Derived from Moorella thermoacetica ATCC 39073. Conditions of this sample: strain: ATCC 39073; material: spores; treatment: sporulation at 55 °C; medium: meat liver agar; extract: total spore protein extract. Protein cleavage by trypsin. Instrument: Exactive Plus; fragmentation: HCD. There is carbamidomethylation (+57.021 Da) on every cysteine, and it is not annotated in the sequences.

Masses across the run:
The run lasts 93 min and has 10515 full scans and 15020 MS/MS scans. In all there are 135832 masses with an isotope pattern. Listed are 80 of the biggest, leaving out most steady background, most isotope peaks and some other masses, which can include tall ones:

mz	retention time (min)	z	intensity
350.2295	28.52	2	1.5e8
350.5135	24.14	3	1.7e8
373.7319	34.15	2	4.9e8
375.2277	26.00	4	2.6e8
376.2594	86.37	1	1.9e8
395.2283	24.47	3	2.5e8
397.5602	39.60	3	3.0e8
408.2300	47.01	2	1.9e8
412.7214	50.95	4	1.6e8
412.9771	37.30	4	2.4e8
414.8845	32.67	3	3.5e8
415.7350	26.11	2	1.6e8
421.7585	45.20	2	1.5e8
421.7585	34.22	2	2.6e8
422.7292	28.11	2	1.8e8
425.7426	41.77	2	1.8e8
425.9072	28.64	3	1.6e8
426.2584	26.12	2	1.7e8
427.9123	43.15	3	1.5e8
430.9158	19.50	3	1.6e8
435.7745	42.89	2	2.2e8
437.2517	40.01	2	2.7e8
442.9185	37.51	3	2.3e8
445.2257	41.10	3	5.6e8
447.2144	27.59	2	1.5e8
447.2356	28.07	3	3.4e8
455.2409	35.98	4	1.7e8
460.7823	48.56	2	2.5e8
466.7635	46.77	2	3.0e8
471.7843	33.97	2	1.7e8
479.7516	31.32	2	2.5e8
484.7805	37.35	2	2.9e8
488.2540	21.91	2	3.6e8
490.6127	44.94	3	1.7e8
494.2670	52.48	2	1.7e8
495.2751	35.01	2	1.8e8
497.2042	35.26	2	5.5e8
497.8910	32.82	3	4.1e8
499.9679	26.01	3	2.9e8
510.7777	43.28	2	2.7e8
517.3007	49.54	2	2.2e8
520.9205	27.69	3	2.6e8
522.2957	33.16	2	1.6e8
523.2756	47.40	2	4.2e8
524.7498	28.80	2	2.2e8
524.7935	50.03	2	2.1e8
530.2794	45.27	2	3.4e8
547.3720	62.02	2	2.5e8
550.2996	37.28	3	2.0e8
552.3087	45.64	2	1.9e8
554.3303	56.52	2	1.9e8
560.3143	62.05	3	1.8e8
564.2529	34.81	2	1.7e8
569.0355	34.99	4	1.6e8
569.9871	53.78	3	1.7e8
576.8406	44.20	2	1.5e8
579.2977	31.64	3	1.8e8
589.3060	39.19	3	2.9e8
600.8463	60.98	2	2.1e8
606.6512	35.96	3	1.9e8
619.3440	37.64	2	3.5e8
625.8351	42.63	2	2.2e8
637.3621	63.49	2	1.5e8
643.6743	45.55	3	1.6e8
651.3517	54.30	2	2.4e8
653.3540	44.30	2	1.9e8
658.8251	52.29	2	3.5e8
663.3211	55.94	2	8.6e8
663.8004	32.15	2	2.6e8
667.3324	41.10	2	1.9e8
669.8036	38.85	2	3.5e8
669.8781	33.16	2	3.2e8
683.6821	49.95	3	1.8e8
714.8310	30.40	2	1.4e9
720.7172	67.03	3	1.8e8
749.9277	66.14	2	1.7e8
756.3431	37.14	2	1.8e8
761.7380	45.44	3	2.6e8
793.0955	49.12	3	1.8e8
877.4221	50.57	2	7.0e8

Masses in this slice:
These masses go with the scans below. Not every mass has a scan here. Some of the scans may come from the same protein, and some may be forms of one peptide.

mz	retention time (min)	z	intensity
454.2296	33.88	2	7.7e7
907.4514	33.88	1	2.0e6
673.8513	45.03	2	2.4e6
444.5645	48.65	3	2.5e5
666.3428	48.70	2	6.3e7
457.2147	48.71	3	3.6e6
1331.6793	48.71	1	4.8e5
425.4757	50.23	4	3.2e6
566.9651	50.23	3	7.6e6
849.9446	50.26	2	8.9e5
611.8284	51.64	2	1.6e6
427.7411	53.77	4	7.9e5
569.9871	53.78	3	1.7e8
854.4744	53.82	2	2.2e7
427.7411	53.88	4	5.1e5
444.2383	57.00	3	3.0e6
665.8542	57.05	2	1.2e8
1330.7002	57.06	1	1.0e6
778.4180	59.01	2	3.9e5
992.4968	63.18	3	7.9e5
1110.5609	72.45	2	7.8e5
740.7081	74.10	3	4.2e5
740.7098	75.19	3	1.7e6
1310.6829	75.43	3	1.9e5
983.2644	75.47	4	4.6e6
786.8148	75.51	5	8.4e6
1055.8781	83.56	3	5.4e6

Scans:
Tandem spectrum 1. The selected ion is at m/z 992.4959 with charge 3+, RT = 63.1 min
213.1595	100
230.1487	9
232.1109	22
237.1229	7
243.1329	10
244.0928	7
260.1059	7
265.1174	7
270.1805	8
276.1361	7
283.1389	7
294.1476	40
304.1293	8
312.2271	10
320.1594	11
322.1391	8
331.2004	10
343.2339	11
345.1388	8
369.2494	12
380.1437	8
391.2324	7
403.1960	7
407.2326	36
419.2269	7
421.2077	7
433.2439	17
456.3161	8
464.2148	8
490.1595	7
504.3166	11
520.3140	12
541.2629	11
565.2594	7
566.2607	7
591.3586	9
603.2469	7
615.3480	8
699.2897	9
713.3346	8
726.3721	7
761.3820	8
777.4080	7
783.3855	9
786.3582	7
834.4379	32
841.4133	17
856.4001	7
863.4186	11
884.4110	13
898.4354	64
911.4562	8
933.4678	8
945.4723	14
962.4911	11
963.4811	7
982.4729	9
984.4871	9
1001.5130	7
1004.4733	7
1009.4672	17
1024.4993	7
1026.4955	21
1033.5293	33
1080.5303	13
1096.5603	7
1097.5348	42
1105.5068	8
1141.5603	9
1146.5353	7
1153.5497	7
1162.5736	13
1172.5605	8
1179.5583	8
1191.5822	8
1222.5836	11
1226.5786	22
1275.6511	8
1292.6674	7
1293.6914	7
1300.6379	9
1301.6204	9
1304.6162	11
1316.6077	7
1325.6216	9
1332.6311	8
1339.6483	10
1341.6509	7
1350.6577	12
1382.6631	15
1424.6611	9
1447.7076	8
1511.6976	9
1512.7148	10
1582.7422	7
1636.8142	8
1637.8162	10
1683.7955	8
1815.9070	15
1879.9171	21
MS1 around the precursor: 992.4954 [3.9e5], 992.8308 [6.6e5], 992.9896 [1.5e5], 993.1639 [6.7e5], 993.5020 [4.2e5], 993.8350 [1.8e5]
Ion assignments: {"294.1476": "y2+", "407.2326": "y3+", "520.3140": "y4+", "591.3586": "y5+", "841.4133": "y7+", "421.2077": "y7++", "898.4354": "y8+", "1026.4955": "y9+", "1097.5348": "y10+", "1226.5786": "y11+", "1339.6483": "y12+", "1511.6976": "y14+", "1582.7422": "y15+", "1683.7955": "y16+", "1879.9171": "y18+", "1222.5836": "y23++", "1332.6311": "y25++", "213.1595": "b2+", "312.2271": "b3+", "369.2494": "b4+", "911.4562": "b8+", "1096.5603": "b10+", "1292.6674": "b12+", "1636.8142": "b16+", "1341.6509": "b26++", "230.1487": "y2-CH4SO+", "276.1361": "y2-H2O+", "343.2339": "y3-CH4SO+", "456.3161": "y4-CH4SO+", "834.4379": "y8-CH4SO+", "962.4911": "y9-CH4SO+", "1009.4672": "y9-NH3+", "1033.5293": "y10-CH4SO+", "1162.5736": "y11-CH4SO+", "1447.7076": "y14-CH4SO+", "1815.9070": "y18-CH4SO+", "1024.4993": "y20-NH3++", "615.3480": "b6-H2O+", "1275.6511": "b12-NH3+", "237.1229": "internal-YT-CO", "243.1329": "internal-LE", "244.0928": "internal-AGD", "265.1174": "internal-YT", "304.1293": "internal-GYT-H2O", "320.1594": "internal-VGY", "322.1391": "internal-GYT", "345.1388": "internal-TAGD", "380.1437": "internal-TYD", "419.2269": "internal-VVGY", "464.2148": "internal-YDGK", "541.2629": "internal-PVTAGD", "1637.8162": "b16+ iso1"}
First choice: IVVGYTYDGKPVTAGDLEAQGSM(+31.99)ALLM(+15.99)K, 0.90

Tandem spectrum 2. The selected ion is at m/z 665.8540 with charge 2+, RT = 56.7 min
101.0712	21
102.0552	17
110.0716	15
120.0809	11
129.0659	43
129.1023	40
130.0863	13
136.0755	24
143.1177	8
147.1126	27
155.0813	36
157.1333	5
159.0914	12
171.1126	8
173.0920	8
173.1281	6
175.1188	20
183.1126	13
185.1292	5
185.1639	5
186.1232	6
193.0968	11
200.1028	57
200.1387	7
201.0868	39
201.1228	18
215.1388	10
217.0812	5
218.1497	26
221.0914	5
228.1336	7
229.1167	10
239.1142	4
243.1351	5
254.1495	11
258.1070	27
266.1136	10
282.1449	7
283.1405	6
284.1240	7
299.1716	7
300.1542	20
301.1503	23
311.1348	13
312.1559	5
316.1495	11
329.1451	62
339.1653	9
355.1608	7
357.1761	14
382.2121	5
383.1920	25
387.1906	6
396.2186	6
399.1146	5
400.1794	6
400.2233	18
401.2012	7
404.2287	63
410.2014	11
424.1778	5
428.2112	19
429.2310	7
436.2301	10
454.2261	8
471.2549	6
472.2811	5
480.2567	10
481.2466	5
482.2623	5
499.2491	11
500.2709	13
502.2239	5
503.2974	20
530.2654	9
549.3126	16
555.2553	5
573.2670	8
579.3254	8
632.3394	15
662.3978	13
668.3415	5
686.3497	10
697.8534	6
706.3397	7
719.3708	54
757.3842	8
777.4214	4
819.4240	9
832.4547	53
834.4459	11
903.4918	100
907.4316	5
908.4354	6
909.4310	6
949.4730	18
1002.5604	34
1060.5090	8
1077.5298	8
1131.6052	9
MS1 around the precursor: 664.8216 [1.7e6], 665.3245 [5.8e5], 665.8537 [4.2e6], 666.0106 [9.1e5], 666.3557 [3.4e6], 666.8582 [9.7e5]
Ion assignments: {"147.1126": "y1+", "218.1497": "y2+", "404.2287": "y3+", "503.2974": "y4+", "632.3394": "y5+", "719.3708": "y6+", "832.4547": "y7+", "903.4918": "y8+", "1002.5604": "y9+", "1131.6052": "y10+", "129.0659": "b2+", "200.1028": "b3+", "329.1451": "b4+", "428.2112": "b5+", "499.2491": "b6+", "129.1023": "y1-H2O+", "130.0863": "y1-NH3+", "200.1387": "y2-H2O+", "201.1228": "y2-NH3+", "311.1348": "b4-H2O+", "410.2014": "b5-H2O+", "101.0712": "a2+", "301.1503": "a4+", "471.2549": "a6+", "143.1177": "internal-VA-CO", "157.1333": "internal-AL-CO", "171.1126": "internal-VA", "173.0920": "internal-AE-CO", "185.1292": "internal-AL", "201.0868": "internal-AE", "217.0812": "internal-SE", "229.1167": "internal-EV", "258.1070": "internal-GAE", "316.1495": "internal-SEV", "357.1761": "internal-GAEV", "401.2012": "internal-ALSE", "429.2310": "internal-LSEV", "102.0552": "imm E", "159.0914": "imm W"}
First choice: AGAEVALSEVWAK, 0.99
Probable co-eluting peptide: LEGKDYIVQDGDIINFR/3 at m/z 665.68, with y1+ 175.1188, b2+ 243.1351, b3+ 300.1542, y3+ 436.2301, y4+ 549.3126, y5+ 662.3978, b6+ 706.3397, y6+ 777.4214, b7+ 819.4240, y7+ 834.4459, y8+ 949.4730, y9+ 1077.5298

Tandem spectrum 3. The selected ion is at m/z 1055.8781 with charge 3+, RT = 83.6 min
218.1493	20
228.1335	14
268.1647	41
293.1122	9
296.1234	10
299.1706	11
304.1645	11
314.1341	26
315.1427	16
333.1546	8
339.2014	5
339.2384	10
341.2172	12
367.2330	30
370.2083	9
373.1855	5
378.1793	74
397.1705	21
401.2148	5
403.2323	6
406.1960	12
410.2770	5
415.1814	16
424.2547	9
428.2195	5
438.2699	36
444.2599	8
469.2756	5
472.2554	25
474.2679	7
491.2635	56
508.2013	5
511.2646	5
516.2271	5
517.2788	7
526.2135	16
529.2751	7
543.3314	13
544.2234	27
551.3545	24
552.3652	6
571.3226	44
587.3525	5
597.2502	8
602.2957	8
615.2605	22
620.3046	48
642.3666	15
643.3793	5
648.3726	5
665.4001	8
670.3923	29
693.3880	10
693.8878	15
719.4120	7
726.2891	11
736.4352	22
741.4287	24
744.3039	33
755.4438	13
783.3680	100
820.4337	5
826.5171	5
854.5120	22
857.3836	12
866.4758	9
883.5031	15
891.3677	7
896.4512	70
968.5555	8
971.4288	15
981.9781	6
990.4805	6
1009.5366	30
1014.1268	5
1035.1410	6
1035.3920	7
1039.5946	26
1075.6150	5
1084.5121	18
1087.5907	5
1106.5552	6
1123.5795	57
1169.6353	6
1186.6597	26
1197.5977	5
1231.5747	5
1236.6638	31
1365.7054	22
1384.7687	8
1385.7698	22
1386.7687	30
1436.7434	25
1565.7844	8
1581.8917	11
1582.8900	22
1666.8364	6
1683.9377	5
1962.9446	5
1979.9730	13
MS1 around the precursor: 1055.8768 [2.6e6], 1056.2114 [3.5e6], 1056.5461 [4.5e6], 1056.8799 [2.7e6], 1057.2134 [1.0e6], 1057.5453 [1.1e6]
Ion assignments: {"218.1493": "y2+", "378.1793": "y3+", "491.2635": "y4+", "620.3046": "y5+", "783.3680": "y6+", "896.4512": "y7+", "1009.5366": "y8+", "1123.5795": "y9+", "1236.6638": "y10+", "1365.7054": "y11+", "1436.7434": "y12+", "1565.7844": "y13+", "1666.8364": "y14+", "1979.9730": "y17+", "990.4805": "y17++", "304.1645": "b3+", "401.2148": "b4+", "472.2554": "b5+", "571.3226": "b6+", "670.3923": "b7+", "741.4287": "b8+", "854.5120": "b9+", "968.5555": "b10+", "1039.5946": "b11+", "1186.6597": "b12+", "1384.7687": "b14+", "602.2957": "y5-H2O+", "1106.5552": "y9-NH3+", "1962.9446": "y17-NH3+", "981.9781": "y17-NH3++", "1169.6353": "b12-NH3+", "444.2599": "a5+", "543.3314": "a6+", "826.5171": "a9+", "228.1335": "internal-IN", "268.1647": "internal-VPA", "293.1122": "internal-YE", "296.1234": "internal-PTD-H2O", "299.1706": "internal-AIN", "314.1341": "internal-PTD", "333.1546": "internal-NAF", "341.2172": "internal-LNL", "367.2330": "internal-VPAV", "370.2083": "internal-AINA", "406.1960": "internal-LYE", "415.1814": "internal-PTDT", "438.2699": "internal-PAVVA", "544.2234": "internal-PTDTE", "551.3545": "internal-PAVVAI", "615.2605": "internal-PTDTEA"}
First choice: FGVPAVVAINAFPTDTEAELNLLYELCAK, 0.99

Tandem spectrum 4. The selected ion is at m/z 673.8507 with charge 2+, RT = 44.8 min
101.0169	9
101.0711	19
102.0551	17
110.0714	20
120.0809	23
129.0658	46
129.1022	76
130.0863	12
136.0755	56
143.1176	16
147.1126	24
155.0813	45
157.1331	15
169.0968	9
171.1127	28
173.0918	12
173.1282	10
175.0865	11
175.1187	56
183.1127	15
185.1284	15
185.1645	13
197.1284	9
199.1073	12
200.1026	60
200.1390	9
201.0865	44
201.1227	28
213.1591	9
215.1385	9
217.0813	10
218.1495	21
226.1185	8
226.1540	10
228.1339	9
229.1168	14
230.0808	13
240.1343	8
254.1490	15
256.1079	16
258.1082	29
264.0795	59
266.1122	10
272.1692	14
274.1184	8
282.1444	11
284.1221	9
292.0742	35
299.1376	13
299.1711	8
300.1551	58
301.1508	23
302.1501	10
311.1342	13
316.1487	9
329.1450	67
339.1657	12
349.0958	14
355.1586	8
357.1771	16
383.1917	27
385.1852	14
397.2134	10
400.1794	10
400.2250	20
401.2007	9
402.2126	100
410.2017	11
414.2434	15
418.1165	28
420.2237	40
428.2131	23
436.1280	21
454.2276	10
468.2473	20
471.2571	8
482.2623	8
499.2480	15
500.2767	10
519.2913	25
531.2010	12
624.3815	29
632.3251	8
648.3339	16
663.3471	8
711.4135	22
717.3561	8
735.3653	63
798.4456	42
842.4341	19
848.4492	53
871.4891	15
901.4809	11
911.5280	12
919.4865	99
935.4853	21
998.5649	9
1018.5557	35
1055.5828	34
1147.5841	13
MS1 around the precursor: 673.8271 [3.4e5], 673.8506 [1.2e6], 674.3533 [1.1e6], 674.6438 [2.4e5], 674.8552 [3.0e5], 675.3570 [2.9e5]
Compared with scan 2, this peptide measures about 15.99 Da heavier. The peaks in common include scan 2's b2+, b3+, b4+, b5+, b6+, y1+ and y2+. Moved by the same mass: scan 2's y3+ to 420.2237, y4+ to 519.2913, y5+ to 648.3339, y6+ to 735.3653, y7+ to 848.4492.
Ion assignments: {"147.1126": "y1+", "218.1495": "y2+", "420.2237": "y3+", "519.2913": "y4+", "648.3339": "y5+", "735.3653": "y6+", "848.4492": "y7+", "919.4865": "y8+", "1018.5557": "y9+", "129.0658": "b2+", "200.1026": "b3+", "329.1450": "b4+", "428.2131": "b5+", "499.2480": "b6+", "129.1022": "y1-H2O+", "130.0863": "y1-NH3+", "200.1390": "y2-H2O+", "201.1227": "y2-NH3+", "402.2126": "y3-H2O+", "717.3561": "y6-H2O+", "901.4809": "y8-H2O+", "311.1342": "b4-H2O+", "410.2017": "b5-H2O+", "101.0711": "a2+", "301.1508": "a4+", "471.2571": "a6+", "258.1082": "internal-GAE", "282.1444": "internal-AEV-H2O", "300.1551": "internal-AEV", "316.1487": "internal-SEV", "357.1771": "internal-GAEV", "401.2007": "internal-ALSE", "102.0551": "imm E"}
First choice: AGAEVALSEVW(+15.99)AK, 0.90

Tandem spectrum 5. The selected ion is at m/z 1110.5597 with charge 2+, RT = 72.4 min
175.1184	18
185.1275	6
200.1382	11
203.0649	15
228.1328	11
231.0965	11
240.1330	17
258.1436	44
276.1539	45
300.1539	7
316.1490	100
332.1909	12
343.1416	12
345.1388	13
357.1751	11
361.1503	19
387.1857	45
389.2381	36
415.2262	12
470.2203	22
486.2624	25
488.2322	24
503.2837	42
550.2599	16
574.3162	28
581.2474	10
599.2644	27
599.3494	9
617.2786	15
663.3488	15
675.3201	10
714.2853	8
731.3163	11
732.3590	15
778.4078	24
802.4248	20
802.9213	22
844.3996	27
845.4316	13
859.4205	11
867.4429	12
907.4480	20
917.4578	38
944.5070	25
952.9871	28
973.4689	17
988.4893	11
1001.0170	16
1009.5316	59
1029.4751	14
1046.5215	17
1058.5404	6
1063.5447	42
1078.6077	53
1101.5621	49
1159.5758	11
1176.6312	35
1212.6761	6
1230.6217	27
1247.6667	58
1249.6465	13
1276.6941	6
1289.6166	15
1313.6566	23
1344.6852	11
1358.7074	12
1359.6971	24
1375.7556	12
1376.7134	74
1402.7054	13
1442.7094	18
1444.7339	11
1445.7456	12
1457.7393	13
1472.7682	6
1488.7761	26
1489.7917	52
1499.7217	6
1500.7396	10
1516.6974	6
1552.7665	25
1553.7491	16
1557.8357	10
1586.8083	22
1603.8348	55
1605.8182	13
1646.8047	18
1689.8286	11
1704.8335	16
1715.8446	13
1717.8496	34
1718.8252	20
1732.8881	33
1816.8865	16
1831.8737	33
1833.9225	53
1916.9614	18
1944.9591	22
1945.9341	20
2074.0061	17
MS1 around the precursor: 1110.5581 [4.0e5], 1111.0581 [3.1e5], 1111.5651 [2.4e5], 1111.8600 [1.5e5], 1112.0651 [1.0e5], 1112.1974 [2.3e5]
Ion assignments: {"276.1539": "y2+", "389.2381": "y3+", "503.2837": "y4+", "574.3162": "y5+", "778.4078": "y7+", "907.4480": "y8+", "1063.5447": "y9+", "1176.6312": "y10+", "1247.6667": "y11+", "1376.7134": "y12+", "1489.7917": "y13+", "1603.8348": "y14+", "802.4248": "y14++", "1732.8881": "y15+", "1833.9225": "y16+", "917.4578": "y16++", "952.9871": "y17++", "1009.5316": "y18++", "203.0649": "b2+", "316.1490": "b3+", "387.1857": "b4+", "488.2322": "b5+", "617.2786": "b6+", "731.3163": "b7+", "844.3996": "b8+", "1313.6566": "b12+", "1442.7094": "b13+", "1499.7217": "b14+", "1646.8047": "b15+", "1717.8496": "b16+", "859.4205": "b16++", "1831.8737": "b17+", "1944.9591": "b18+", "2074.0061": "b19+", "258.1436": "y2-H2O+", "1046.5215": "y9-NH3+", "1358.7074": "y12-H2O+", "1359.6971": "y12-NH3+", "1472.7682": "y13-NH3+", "1586.8083": "y14-NH3+", "1715.8446": "y15-NH3+", "1816.8865": "y16-NH3+", "1001.0170": "y18-NH3++", "1058.5404": "y19-NH3++", "470.2203": "b5-H2O+", "599.2644": "b6-H2O+", "714.2853": "b7-NH3+", "1689.8286": "a16+", "1916.9614": "a18+", "1101.5621": "precursor-H2O++", "185.1275": "internal-LA", "200.1382": "internal-NL-CO", "228.1328": "internal-NL", "231.0965": "internal-TE", "300.1539": "internal-DLA", "345.1388": "internal-TEN", "357.1751": "internal-ENL", "802.9213": "y14++ iso1"}
First choice: SDLATENLEALREGFANLEK, 0.99

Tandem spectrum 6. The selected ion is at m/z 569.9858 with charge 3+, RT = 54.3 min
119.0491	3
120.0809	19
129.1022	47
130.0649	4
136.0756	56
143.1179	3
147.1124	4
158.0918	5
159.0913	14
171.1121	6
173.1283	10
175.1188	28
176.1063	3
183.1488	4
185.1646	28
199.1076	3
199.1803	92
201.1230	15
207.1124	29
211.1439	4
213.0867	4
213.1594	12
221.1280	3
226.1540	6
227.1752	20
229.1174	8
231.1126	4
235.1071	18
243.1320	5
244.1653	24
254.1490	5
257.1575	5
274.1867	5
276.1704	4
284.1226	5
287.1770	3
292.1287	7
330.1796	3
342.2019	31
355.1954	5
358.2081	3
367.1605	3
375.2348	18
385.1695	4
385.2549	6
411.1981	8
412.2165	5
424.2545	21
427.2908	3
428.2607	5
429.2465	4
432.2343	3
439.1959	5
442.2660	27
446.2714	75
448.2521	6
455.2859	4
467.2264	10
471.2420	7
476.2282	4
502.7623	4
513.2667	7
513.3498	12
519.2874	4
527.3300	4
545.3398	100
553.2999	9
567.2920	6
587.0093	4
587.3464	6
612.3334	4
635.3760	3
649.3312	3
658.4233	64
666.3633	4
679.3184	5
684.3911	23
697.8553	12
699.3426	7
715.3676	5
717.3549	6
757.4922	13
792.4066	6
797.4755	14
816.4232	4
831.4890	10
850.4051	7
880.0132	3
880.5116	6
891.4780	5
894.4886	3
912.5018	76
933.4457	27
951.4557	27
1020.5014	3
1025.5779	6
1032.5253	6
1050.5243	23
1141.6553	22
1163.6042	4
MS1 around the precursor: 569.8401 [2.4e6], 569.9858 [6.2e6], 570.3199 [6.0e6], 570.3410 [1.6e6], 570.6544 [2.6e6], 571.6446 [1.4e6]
Ion assignments: {"175.1188": "y1+", "274.1867": "y2+", "375.2348": "y3+", "446.2714": "y4+", "545.3398": "y5+", "658.4233": "y6+", "757.4922": "y7+", "1141.6553": "y11+", "635.3760": "y12++", "235.1071": "b2+", "292.1287": "b3+", "439.1959": "b4+", "567.2920": "b5+", "850.4051": "b8+", "951.4557": "b9+", "476.2282": "b9++", "1050.5243": "b10+", "1163.6042": "b11+", "158.0918": "y1-NH3+", "257.1575": "y2-NH3+", "358.2081": "y3-NH3+", "428.2607": "y4-H2O+", "429.2465": "y4-NH3+", "527.3300": "y5-H2O+", "933.4457": "b9-H2O+", "467.2264": "b9-H2O++", "207.1124": "a2+", "143.1179": "internal-VA-CO", "171.1121": "internal-VA", "173.1283": "internal-TV-CO", "185.1646": "internal-VI-CO", "201.1230": "internal-TV", "213.0867": "internal-PD", "213.1594": "internal-VI", "226.1540": "internal-KP", "276.1704": "internal-FK", "284.1226": "internal-PDA", "385.1695": "internal-PDAT", "412.2165": "internal-KPDA", "120.0809": "imm F", "136.0756": "imm Y"}
First choice: YAGFKPDATVIVATVR, 0.99

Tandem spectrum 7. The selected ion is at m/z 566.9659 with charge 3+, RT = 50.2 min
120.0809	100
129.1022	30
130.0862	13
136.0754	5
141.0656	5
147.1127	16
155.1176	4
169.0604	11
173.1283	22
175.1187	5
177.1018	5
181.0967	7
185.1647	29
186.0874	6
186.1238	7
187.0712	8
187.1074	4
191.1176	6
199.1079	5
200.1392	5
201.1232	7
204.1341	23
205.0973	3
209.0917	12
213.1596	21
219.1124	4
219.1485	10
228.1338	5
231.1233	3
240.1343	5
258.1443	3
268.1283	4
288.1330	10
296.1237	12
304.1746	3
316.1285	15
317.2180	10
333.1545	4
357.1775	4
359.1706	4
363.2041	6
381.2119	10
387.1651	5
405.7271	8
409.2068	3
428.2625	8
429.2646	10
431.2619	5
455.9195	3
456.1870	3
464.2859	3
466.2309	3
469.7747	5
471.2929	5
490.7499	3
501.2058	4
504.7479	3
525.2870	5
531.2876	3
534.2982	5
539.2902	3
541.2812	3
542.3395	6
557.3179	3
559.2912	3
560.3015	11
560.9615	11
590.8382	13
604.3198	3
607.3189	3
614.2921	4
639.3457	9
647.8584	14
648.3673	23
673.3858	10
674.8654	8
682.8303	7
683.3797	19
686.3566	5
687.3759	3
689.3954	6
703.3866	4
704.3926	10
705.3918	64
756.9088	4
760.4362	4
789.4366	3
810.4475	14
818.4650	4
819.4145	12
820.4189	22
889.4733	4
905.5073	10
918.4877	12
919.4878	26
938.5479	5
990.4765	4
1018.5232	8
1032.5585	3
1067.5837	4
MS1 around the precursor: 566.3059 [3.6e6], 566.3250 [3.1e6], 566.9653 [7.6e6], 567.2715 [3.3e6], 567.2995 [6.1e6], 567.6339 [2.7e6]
Ion assignments: {"147.1127": "y1+", "204.1341": "y2+", "317.2180": "y3+", "431.2619": "y4+", "560.3015": "y5+", "673.3858": "y6+", "810.4475": "y7+", "405.7271": "y7++", "938.5479": "y8+", "469.7747": "y8++", "1067.5837": "y9+", "534.2982": "y9++", "590.8382": "y10++", "647.8584": "y11++", "683.3797": "y12++", "455.9195": "y12+++", "756.9088": "y13++", "187.0712": "b2+", "129.1022": "y1-H2O+", "130.0862": "y1-NH3+", "186.1238": "y2-H2O+", "187.1074": "y2-NH3+", "525.2870": "y9-H2O++", "639.3457": "y11-NH3++", "674.8654": "y12-NH3++", "169.0604": "b2-H2O+", "316.1285": "b3-H2O+", "387.1651": "b4-H2O+", "501.2058": "b5-H2O+", "614.2921": "b6-H2O+", "504.7479": "b9-H2O++", "682.8303": "b12-H2O++", "560.9615": "precursor-H2O+++", "333.1545": "internal-FAN", "357.1775": "internal-NLE", "120.0809": "imm F"}
First choice: EGFANLEKHIENIGK, 0.99

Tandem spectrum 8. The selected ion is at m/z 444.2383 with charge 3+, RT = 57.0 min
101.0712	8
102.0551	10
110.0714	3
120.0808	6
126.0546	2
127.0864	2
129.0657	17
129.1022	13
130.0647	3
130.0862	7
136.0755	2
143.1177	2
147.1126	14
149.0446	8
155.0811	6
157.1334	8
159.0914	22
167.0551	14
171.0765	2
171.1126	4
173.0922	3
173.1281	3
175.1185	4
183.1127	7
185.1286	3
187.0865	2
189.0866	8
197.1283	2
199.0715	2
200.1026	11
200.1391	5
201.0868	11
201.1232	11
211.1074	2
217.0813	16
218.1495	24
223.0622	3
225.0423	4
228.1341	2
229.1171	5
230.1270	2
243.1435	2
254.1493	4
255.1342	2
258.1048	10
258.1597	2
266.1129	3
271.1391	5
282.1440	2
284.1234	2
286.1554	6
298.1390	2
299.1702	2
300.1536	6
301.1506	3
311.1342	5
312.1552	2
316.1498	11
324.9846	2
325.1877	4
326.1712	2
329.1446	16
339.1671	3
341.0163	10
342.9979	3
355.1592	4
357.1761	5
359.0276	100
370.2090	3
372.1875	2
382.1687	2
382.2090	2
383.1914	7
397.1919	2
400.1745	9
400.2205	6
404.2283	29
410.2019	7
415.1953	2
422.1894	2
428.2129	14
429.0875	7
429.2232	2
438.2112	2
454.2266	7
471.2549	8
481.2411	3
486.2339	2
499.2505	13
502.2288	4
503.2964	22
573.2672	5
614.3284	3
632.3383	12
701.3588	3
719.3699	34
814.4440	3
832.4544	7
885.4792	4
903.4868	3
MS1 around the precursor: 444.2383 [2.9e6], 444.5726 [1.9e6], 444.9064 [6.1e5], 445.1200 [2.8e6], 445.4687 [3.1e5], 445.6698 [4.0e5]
Same neutral mass as scan 2, at another charge and at about the same time. Recurring here: that scan's y1+, y2+, y3+, y4+, y5+, y6+, y7+ and y8+.
Ion assignments: {"147.1126": "y1+", "218.1495": "y2+", "404.2283": "y3+", "503.2964": "y4+", "632.3383": "y5+", "719.3699": "y6+", "832.4544": "y7+", "903.4868": "y8+", "129.0657": "b2+", "200.1026": "b3+", "329.1446": "b4+", "428.2129": "b5+", "499.2505": "b6+", "129.1022": "y1-H2O+", "130.0862": "y1-NH3+", "200.1391": "y2-H2O+", "201.1232": "y2-NH3+", "614.3284": "y5-H2O+", "701.3588": "y6-H2O+", "814.4440": "y7-H2O+", "885.4792": "y8-H2O+", "311.1342": "b4-H2O+", "410.2019": "b5-H2O+", "481.2411": "b6-H2O+", "101.0712": "a2+", "301.1506": "a4+", "400.2205": "a5+", "471.2549": "a6+", "282.1440": "internal-AEV-H2O", "298.1390": "internal-SEV-H2O", "300.1536": "internal-AEV", "316.1498": "internal-SEV", "357.1761": "internal-GAEV", "415.1953": "internal-EVW", "486.2339": "internal-EVWA", "502.2288": "internal-SEVW", "102.0551": "imm E", "159.0914": "imm W"}
First choice: AGAEVALSEVWAK, 0.99

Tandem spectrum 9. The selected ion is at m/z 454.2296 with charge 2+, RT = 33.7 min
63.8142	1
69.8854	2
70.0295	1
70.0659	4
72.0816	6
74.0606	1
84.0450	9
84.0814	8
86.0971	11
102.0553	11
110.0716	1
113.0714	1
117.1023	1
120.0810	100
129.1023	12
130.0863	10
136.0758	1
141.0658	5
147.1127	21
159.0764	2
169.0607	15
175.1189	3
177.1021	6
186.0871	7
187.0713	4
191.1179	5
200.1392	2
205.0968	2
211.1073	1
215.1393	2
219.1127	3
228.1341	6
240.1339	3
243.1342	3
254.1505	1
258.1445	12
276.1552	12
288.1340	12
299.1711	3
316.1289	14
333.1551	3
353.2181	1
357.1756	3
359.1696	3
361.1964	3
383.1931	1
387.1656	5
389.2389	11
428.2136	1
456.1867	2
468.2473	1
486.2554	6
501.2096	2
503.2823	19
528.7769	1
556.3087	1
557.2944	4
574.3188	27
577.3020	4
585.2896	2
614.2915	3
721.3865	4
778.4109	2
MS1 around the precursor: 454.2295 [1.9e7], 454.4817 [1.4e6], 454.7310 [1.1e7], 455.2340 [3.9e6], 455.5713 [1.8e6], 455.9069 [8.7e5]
Against scan 7, the neutral mass is about 791.43 Da lighter. Shared peaks include that scan's b2+ and y1+. Moved by the same mass, divided by the ion's charge: that scan's y9+ to 276.1552 (y2+ here), y13++ to 361.1964 (y6++ here).
Ion assignments: {"147.1127": "y1+", "276.1552": "y2+", "389.2389": "y3+", "503.2823": "y4+", "574.3188": "y5+", "721.3865": "y6+", "361.1964": "y6++", "778.4109": "y7+", "187.0713": "b2+", "129.1023": "y1-H2O+", "130.0863": "y1-NH3+", "258.1445": "y2-H2O+", "486.2554": "y4-NH3+", "556.3087": "y5-H2O+", "557.2944": "y5-NH3+", "169.0607": "b2-H2O+", "316.1289": "b3-H2O+", "387.1656": "b4-H2O+", "501.2096": "b5-H2O+", "614.2915": "b6-H2O+", "102.0553": "a1+", "159.0764": "a2+", "177.1021": "internal-GF-CO", "186.0871": "internal-AN", "191.1179": "internal-FA-CO", "200.1392": "internal-NL-CO", "205.0968": "internal-GF", "215.1393": "internal-LE-CO", "219.1127": "internal-FA", "228.1341": "internal-NL", "243.1342": "internal-LE", "299.1711": "internal-ANL", "333.1551": "internal-FAN", "357.1756": "internal-NLE", "428.2136": "internal-ANLE", "84.0450": "imm E-H2O", "84.0814": "imm K-NH3", "86.0971": "imm L/I", "120.0810": "imm F"}
First choice: EGFANLEK, 0.99

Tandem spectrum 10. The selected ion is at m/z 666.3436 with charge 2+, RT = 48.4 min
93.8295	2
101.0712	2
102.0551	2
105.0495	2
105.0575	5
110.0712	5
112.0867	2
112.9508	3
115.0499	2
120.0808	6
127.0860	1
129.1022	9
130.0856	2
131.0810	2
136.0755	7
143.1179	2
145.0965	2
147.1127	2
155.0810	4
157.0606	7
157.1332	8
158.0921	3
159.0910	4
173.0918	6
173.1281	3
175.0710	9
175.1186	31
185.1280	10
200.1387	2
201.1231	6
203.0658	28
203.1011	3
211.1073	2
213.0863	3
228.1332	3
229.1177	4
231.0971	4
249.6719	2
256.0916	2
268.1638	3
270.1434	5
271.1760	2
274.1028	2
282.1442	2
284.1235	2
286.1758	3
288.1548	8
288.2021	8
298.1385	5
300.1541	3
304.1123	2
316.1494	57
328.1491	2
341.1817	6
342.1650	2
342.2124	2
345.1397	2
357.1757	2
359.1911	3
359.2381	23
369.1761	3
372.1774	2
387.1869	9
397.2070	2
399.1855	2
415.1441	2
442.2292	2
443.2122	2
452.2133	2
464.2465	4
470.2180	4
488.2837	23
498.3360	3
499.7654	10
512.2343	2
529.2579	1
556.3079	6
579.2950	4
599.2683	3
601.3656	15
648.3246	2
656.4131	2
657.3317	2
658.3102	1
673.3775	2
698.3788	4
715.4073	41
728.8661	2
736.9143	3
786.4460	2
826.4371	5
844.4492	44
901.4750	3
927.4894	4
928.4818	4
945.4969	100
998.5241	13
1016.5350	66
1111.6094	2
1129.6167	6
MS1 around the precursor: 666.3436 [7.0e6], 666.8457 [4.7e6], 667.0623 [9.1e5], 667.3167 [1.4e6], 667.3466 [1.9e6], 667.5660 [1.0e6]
Compared with scan 5, the neutral mass is about 888.43 Da lighter. Recurring here: that scan's b2+, b3+ and b4+. Shifted by that mass: that scan's y9+ to 175.1186 (y1+ here), y10+ to 288.2021 (y2+ here), y11+ to 359.2381 (y3+ here), y12+ to 488.2837 (y4+ here), y13+ to 601.3656 (y5+ here).
Ion assignments: {"175.1186": "y1+", "288.2021": "y2+", "359.2381": "y3+", "488.2837": "y4+", "601.3656": "y5+", "715.4073": "y6+", "844.4492": "y7+", "945.4969": "y8+", "1016.5350": "y9+", "1129.6167": "y10+", "203.0658": "b2+", "316.1494": "b3+", "387.1869": "b4+", "158.0921": "y1-NH3+", "271.1760": "y2-NH3+", "342.2124": "y3-NH3+", "698.3788": "y6-NH3+", "826.4371": "y7-H2O+", "927.4894": "y8-H2O+", "464.2465": "y8-H2O++", "998.5241": "y9-H2O+", "499.7654": "y9-H2O++", "1111.6094": "y10-H2O+", "556.3079": "y10-H2O++", "298.1385": "b3-H2O+", "369.1761": "b4-H2O+", "470.2180": "b5-H2O+", "599.2683": "b6-H2O+", "175.0710": "a2+", "288.1548": "a3+", "359.1911": "a4+", "657.3317": "precursor-H2O++", "145.0965": "internal-AT-CO", "155.0810": "internal-AT-H2O", "157.1332": "internal-LA-CO", "173.0918": "internal-AT", "185.1280": "internal-LA", "200.1387": "internal-NL-CO", "201.1231": "internal-DL-CO", "203.1011": "internal-TE-CO", "213.0863": "internal-TE-H2O", "228.1332": "internal-NL", "229.1177": "internal-DL", "231.0971": "internal-TE", "268.1638": "internal-LAT-H2O", "286.1758": "internal-LAT", "300.1541": "internal-DLA", "345.1397": "internal-TEN", "357.1757": "internal-ENL", "102.0551": "imm E", "112.0867": "imm R-NH3"}
First choice: SDLATENLEALR, 0.99

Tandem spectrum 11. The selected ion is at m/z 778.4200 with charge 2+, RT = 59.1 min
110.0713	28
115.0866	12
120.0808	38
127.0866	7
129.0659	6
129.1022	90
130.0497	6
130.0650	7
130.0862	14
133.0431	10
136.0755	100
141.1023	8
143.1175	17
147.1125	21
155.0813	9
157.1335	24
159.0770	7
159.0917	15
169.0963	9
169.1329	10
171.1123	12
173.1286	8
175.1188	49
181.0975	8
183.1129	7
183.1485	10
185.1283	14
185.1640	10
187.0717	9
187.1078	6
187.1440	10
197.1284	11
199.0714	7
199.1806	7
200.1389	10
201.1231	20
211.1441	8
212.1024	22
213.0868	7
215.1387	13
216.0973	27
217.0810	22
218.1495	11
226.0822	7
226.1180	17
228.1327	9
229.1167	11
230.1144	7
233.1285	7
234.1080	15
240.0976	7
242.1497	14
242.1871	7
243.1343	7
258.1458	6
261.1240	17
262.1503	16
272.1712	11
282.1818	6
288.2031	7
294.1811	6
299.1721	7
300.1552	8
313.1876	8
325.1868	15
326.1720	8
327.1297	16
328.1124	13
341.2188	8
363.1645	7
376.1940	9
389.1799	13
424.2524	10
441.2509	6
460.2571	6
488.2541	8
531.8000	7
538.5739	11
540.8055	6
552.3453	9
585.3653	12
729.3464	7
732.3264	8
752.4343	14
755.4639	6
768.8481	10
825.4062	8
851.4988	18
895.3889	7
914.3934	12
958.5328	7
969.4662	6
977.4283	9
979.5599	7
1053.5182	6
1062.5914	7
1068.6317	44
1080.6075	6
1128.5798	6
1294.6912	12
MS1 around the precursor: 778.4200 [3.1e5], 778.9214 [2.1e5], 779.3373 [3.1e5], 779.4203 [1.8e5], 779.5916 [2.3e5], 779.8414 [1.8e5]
Ion assignments: {"234.1080": "y2+", "1128.5798": "y10+", "187.0717": "b2+", "300.1552": "b3+", "752.4343": "b7+", "851.4988": "b8+", "979.5599": "b9+", "1080.6075": "b10+", "540.8055": "b10++", "216.0973": "y2-H2O+", "217.0810": "y2-NH3+", "1062.5914": "b10-H2O+", "531.8000": "b10-H2O++", "159.0770": "a2+"}
First choice: DAIKPNLVQTLENT, 0.90

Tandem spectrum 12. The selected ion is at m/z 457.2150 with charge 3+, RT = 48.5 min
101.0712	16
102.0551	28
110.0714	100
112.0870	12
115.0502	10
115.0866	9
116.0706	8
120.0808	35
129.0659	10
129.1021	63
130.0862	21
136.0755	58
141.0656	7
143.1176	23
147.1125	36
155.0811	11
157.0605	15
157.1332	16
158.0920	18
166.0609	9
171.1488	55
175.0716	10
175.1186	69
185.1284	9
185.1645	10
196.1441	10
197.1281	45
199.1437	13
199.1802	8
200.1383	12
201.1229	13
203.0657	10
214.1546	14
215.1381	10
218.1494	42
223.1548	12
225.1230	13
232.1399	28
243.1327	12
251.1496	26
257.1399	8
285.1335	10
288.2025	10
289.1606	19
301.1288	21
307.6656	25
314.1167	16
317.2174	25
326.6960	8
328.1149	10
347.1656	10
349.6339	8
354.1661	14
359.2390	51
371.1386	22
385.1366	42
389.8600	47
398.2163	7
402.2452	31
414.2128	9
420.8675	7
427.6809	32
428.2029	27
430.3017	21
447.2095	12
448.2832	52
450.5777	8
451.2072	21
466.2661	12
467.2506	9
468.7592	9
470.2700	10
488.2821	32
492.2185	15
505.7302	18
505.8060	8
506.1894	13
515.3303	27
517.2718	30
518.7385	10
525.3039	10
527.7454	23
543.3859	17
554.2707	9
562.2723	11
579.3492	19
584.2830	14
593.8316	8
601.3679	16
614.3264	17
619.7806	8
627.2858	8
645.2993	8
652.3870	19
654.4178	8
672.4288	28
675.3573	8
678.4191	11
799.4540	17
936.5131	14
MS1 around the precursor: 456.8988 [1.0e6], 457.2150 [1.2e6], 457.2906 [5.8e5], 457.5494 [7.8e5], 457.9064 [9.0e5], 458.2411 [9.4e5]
Against scan 10, this peptide measures about 37.95 Da heavier. The peaks in common include that scan's b2+, y1+, y2+, y3+, y4+ and y5+.
Ion assignments: {"175.1186": "y1+", "288.2025": "y2+", "359.2390": "y3+", "488.2821": "y4+", "601.3679": "y5+", "527.7454": "y9++", "584.2830": "y10++", "389.8600": "y10+++", "428.2029": "y11+++", "203.0657": "b2+", "158.0920": "y1-NH3+", "470.2700": "y4-H2O+", "518.7385": "y9-H2O++", "175.0716": "a2+", "451.2072": "precursor-H2O+++", "102.0551": "imm E", "112.0870": "imm R-NH3"}
First choice: SDLATENLEALR with a calcium ion in place of two protons (+37.947 Da); the site is not settled, 0.90

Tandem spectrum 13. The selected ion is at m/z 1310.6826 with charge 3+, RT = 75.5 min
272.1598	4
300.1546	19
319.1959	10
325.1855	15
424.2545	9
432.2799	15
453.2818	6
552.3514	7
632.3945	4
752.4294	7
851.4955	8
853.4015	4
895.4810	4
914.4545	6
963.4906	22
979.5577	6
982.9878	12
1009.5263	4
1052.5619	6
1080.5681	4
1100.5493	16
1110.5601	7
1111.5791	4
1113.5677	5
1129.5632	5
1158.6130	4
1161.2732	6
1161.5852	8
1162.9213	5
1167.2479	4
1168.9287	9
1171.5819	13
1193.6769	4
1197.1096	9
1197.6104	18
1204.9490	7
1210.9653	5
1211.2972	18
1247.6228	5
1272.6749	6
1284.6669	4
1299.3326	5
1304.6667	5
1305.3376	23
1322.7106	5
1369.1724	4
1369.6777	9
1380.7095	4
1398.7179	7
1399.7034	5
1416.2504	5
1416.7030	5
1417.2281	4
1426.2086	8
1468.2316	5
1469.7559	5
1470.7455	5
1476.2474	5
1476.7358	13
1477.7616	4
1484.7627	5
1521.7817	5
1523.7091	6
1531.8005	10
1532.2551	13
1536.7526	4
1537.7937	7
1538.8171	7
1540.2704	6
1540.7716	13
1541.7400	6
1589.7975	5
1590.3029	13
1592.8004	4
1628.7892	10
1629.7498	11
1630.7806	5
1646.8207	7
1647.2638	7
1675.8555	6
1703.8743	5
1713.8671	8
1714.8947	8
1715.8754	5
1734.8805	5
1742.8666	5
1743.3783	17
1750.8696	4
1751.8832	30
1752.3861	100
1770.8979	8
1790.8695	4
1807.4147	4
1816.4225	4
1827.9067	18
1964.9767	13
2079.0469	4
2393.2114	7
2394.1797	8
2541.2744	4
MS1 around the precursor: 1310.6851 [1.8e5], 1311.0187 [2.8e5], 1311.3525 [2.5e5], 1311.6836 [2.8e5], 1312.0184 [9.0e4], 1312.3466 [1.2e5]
Compared with scan 11, this peptide measures about 2374.20 Da heavier. The peaks in common include scan 11's b3+, b7+, b8+ and b9+.
Ion assignments: {"319.1959": "y3+", "432.2799": "y4+", "632.3945": "y6+", "963.4906": "y9+", "1100.5493": "y10+", "1171.5819": "y11+", "1284.6669": "y12+", "1398.7179": "y13+", "1469.7559": "y14+", "1713.8671": "y16+", "1770.8979": "y17+", "1827.9067": "y18+", "914.4545": "y18++", "1964.9767": "y19+", "982.9878": "y19++", "2393.2114": "y23+", "1197.1096": "y23++", "1247.6228": "y24++", "1304.6667": "y25++", "1369.1724": "y26++", "1476.2474": "y28++", "1540.2704": "y29++", "1589.7975": "y30++", "1751.8832": "y33++", "1210.9653": "y34+++", "300.1546": "b3+", "752.4294": "b7+", "851.4955": "b8+", "979.5577": "b9+", "1193.6769": "b11+", "1322.7106": "b12+", "1080.5681": "b20++", "1592.8004": "b30++", "1380.7095": "y13-H2O+", "1416.7030": "y27-H2O++", "1742.8666": "y33-H2O++", "1743.3783": "y33-NH3++", "1807.4147": "y34-NH3++", "272.1598": "a3+", "325.1855": "internal-PNL", "424.2545": "internal-PNLV", "453.2818": "internal-IKPN", "1197.6104": "y23++ iso1", "1211.2972": "y34+++ iso1", "1369.6777": "y26++ iso1", "1540.7716": "y29++ iso1", "1590.3029": "y30++ iso1", "1752.3861": "y33++ iso1"}
First choice: DAIKPNLVQTLENTPAFIHGGPFANIAHGCNSIIATK, 0.99

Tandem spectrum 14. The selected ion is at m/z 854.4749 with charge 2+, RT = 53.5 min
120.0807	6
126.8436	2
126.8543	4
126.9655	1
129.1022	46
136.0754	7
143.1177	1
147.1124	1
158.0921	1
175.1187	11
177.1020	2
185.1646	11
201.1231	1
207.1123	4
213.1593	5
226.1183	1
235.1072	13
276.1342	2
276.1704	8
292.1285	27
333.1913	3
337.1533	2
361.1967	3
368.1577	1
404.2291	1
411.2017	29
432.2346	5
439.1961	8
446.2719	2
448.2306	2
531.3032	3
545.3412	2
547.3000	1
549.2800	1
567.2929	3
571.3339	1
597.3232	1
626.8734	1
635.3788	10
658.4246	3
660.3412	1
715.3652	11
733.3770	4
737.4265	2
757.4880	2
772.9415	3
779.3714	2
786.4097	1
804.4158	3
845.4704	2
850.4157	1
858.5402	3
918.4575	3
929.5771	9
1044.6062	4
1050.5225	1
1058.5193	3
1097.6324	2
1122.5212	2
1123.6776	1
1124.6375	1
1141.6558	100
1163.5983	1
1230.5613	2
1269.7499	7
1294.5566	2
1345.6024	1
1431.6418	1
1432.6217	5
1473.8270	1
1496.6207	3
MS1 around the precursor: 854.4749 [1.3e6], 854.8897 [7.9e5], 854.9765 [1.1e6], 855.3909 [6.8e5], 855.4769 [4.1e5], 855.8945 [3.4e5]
The same neutral mass as scan 6, in a different charge state. Recurring here: scan 6's b11+, y1+, y4+, y5+, y6+, y7+, y11+ and y12++.
Ion assignments: {"175.1187": "y1+", "446.2719": "y4+", "545.3412": "y5+", "658.4246": "y6+", "757.4880": "y7+", "858.5402": "y8+", "929.5771": "y9+", "1044.6062": "y10+", "1141.6558": "y11+", "571.3339": "y11++", "1269.7499": "y12+", "635.3788": "y12++", "1473.8270": "y14+", "737.4265": "y14++", "772.9415": "y15++", "235.1072": "b2+", "292.1285": "b3+", "439.1961": "b4+", "567.2929": "b5+", "779.3714": "b7+", "850.4157": "b8+", "1050.5225": "b10+", "1163.5983": "b11+", "158.0921": "y1-NH3+", "1124.6375": "y11-NH3+", "549.2800": "b5-H2O+", "207.1123": "a2+", "411.2017": "a4+", "845.4704": "precursor-H2O++", "185.1646": "internal-VI-CO", "201.1231": "internal-TV", "213.1593": "internal-VI", "276.1342": "internal-AGF", "276.1704": "internal-FK", "333.1913": "internal-GFK", "404.2291": "internal-AGFK", "597.3232": "internal-PDATVI", "120.0807": "imm F", "136.0754": "imm Y"}
First choice: YAGFKPDATVIVATVR, 0.99

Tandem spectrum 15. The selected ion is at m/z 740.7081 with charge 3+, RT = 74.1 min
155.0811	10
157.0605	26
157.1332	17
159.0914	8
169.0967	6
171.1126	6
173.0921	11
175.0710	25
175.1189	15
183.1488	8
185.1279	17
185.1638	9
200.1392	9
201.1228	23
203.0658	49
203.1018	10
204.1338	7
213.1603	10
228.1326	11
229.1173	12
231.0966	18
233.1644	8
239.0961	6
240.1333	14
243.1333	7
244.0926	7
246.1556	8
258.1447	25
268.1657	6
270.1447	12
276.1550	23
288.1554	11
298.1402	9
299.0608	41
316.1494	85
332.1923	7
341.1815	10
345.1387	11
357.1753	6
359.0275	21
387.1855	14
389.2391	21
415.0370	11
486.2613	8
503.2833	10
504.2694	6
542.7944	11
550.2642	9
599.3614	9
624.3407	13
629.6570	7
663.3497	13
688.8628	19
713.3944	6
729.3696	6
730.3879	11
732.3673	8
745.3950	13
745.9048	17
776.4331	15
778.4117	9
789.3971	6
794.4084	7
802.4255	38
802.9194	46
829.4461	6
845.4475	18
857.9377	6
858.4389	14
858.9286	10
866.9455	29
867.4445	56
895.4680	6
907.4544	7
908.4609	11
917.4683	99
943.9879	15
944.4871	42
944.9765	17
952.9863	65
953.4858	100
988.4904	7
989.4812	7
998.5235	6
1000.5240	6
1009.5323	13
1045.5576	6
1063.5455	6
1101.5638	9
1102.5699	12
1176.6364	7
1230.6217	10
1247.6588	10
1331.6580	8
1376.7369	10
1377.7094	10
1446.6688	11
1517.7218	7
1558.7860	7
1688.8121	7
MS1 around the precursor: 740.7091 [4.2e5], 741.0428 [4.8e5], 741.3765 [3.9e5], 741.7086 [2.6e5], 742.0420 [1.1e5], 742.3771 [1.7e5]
The same neutral mass as scan 5, at another charge, but 2 min later. Recurring here: that scan's y8+, y9+, y10+, y11+, y14++, y16++, y17++ and y18++.
Ion assignments: {"276.1550": "y2+", "389.2391": "y3+", "503.2833": "y4+", "778.4117": "y7+", "907.4544": "y8+", "1063.5455": "y9+", "1176.6364": "y10+", "1247.6588": "y11+", "624.3407": "y11++", "688.8628": "y12++", "745.3950": "y13++", "802.4255": "y14++", "866.9455": "y15++", "917.4683": "y16++", "952.9863": "y17++", "1009.5323": "y18++", "203.0658": "b2+", "316.1494": "b3+", "387.1855": "b4+", "258.1447": "y2-H2O+", "486.2613": "y4-NH3+", "857.9377": "y15-H2O++", "858.4389": "y15-NH3++", "908.4609": "y16-H2O++", "943.9879": "y17-H2O++", "944.4871": "y17-NH3++", "1000.5240": "y18-H2O++", "298.1402": "b3-H2O+", "175.0710": "a2+", "288.1554": "a3+", "155.0811": "internal-AT-H2O", "157.1332": "internal-LA-CO", "173.0921": "internal-AT", "185.1279": "internal-LA", "200.1392": "internal-NL-CO", "201.1228": "internal-DL-CO", "203.1018": "internal-TE-CO", "228.1326": "internal-NL", "229.1173": "internal-DL", "231.0966": "internal-TE", "243.1333": "internal-LE", "244.0926": "internal-EN", "345.1387": "internal-TEN", "357.1753": "internal-ENL", "867.4445": "y15++ iso1", "953.4858": "y17++ iso1"}
First choice: SDLATENLEALREGFANLEK, 0.99

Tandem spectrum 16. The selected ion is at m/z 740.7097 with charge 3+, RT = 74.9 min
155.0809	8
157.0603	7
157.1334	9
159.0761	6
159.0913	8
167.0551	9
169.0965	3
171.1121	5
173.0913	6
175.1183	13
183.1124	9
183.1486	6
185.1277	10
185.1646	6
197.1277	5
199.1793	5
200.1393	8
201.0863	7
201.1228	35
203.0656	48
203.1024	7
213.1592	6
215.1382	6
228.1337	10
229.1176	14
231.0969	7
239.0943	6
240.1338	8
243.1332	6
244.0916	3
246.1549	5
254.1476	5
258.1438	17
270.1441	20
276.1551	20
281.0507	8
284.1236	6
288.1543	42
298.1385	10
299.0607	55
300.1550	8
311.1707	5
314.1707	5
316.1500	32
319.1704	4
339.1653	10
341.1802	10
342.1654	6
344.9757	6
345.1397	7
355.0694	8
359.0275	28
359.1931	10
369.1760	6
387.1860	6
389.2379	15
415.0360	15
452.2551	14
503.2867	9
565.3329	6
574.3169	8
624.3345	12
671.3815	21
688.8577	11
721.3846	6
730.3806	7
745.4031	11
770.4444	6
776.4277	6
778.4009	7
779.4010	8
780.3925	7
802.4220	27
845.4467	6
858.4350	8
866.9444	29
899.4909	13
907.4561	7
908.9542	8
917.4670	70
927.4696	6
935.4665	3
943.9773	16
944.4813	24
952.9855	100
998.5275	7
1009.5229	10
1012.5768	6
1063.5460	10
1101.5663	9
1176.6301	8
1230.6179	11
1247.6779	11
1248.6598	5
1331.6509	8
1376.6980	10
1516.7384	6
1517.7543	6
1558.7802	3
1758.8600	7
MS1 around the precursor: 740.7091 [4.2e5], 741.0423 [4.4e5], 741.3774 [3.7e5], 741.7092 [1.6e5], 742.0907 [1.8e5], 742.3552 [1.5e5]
Same neutral mass as scan 5, in a different charge state, but 3 min later. Recurring here: that scan's y9+, y10+, y11+, y12+, y14++, y16++, y17++ and y18++.
Ion assignments: {"276.1551": "y2+", "389.2379": "y3+", "503.2867": "y4+", "574.3169": "y5+", "721.3846": "y6+", "778.4009": "y7+", "907.4561": "y8+", "1063.5460": "y9+", "1176.6301": "y10+", "1247.6779": "y11+", "624.3345": "y11++", "1376.6980": "y12+", "688.8577": "y12++", "745.4031": "y13++", "802.4220": "y14++", "866.9444": "y15++", "917.4670": "y16++", "952.9855": "y17++", "1009.5229": "y18++", "203.0656": "b2+", "316.1500": "b3+", "387.1860": "b4+", "258.1438": "y2-H2O+", "858.4350": "y15-NH3++", "908.9542": "y16-NH3++", "943.9773": "y17-H2O++", "944.4813": "y17-NH3++", "298.1385": "b3-H2O+", "369.1760": "b4-H2O+", "288.1543": "a3+", "359.1931": "a4+", "155.0809": "internal-AT-H2O", "157.1334": "internal-LA-CO", "173.0913": "internal-AT", "185.1277": "internal-LA", "200.1393": "internal-NL-CO", "201.0863": "internal-EA", "201.1228": "internal-DL-CO", "203.1024": "internal-TE-CO", "215.1382": "internal-LE-CO", "228.1337": "internal-NL", "229.1176": "internal-DL", "231.0969": "internal-TE", "243.1332": "internal-LE", "244.0916": "internal-EN", "300.1550": "internal-DLA", "314.1707": "internal-LEA", "345.1397": "internal-TEN", "779.4010": "y7+ iso1"}
First choice: SDLATENLEALREGFANLEK, 0.99

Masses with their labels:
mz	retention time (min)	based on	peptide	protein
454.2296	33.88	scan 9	EGFANLEK	fhs
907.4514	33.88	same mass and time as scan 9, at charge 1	EGFANLEK	fhs
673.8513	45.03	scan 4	AGAEVALSEVW(+15.99)AK	fhs
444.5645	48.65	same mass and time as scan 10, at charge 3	SDLATENLEALR	fhs
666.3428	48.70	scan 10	SDLATENLEALR	fhs
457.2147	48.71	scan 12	SDLATENLEALR with a calcium ion in place of two protons (+37.947 Da) (unlocalised)	fhs
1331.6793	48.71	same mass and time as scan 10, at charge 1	SDLATENLEALR	fhs
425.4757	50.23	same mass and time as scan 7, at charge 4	EGFANLEKHIENIGK	fhs
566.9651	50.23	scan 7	EGFANLEKHIENIGK	fhs
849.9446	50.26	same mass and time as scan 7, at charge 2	EGFANLEKHIENIGK	fhs
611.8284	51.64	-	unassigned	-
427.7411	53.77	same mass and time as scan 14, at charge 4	YAGFKPDATVIVATVR	fhs
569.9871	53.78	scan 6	YAGFKPDATVIVATVR	fhs
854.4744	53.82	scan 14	YAGFKPDATVIVATVR	fhs
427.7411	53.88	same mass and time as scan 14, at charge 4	YAGFKPDATVIVATVR	fhs
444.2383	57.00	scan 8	AGAEVALSEVWAK	fhs
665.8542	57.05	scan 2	AGAEVALSEVWAK	fhs
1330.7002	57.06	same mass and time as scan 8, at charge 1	AGAEVALSEVWAK	fhs
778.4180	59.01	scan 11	DAIKPNLVQTLENT	fhs
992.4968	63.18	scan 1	IVVGYTYDGKPVTAGDLEAQGSM(+31.99)ALLM(+15.99)K	fhs
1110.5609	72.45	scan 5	SDLATENLEALREGFANLEK	fhs
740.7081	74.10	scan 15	SDLATENLEALREGFANLEK	fhs
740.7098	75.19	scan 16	SDLATENLEALREGFANLEK	fhs
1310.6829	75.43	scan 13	DAIKPNLVQTLENTPAFIHGGPFANIAHGCNSIIATK	fhs
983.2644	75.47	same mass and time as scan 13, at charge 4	DAIKPNLVQTLENTPAFIHGGPFANIAHGCNSIIATK	fhs
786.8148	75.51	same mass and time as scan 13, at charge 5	DAIKPNLVQTLENTPAFIHGGPFANIAHGCNSIIATK	fhs
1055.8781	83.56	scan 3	FGVPAVVAINAFPTDTEAELNLLYELCAK	fhs

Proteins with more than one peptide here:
- Scans 1, 2, 3, 4, 5, 6, 7, 8, 9, 10, 11, 12, 13, 14, 15 and 16: 10 peptides of Formate--tetrahydrofolate ligase (fhs, Q2RM91). These scans cover residues 225-289, 320-335 and 346-414 of its 559 residues.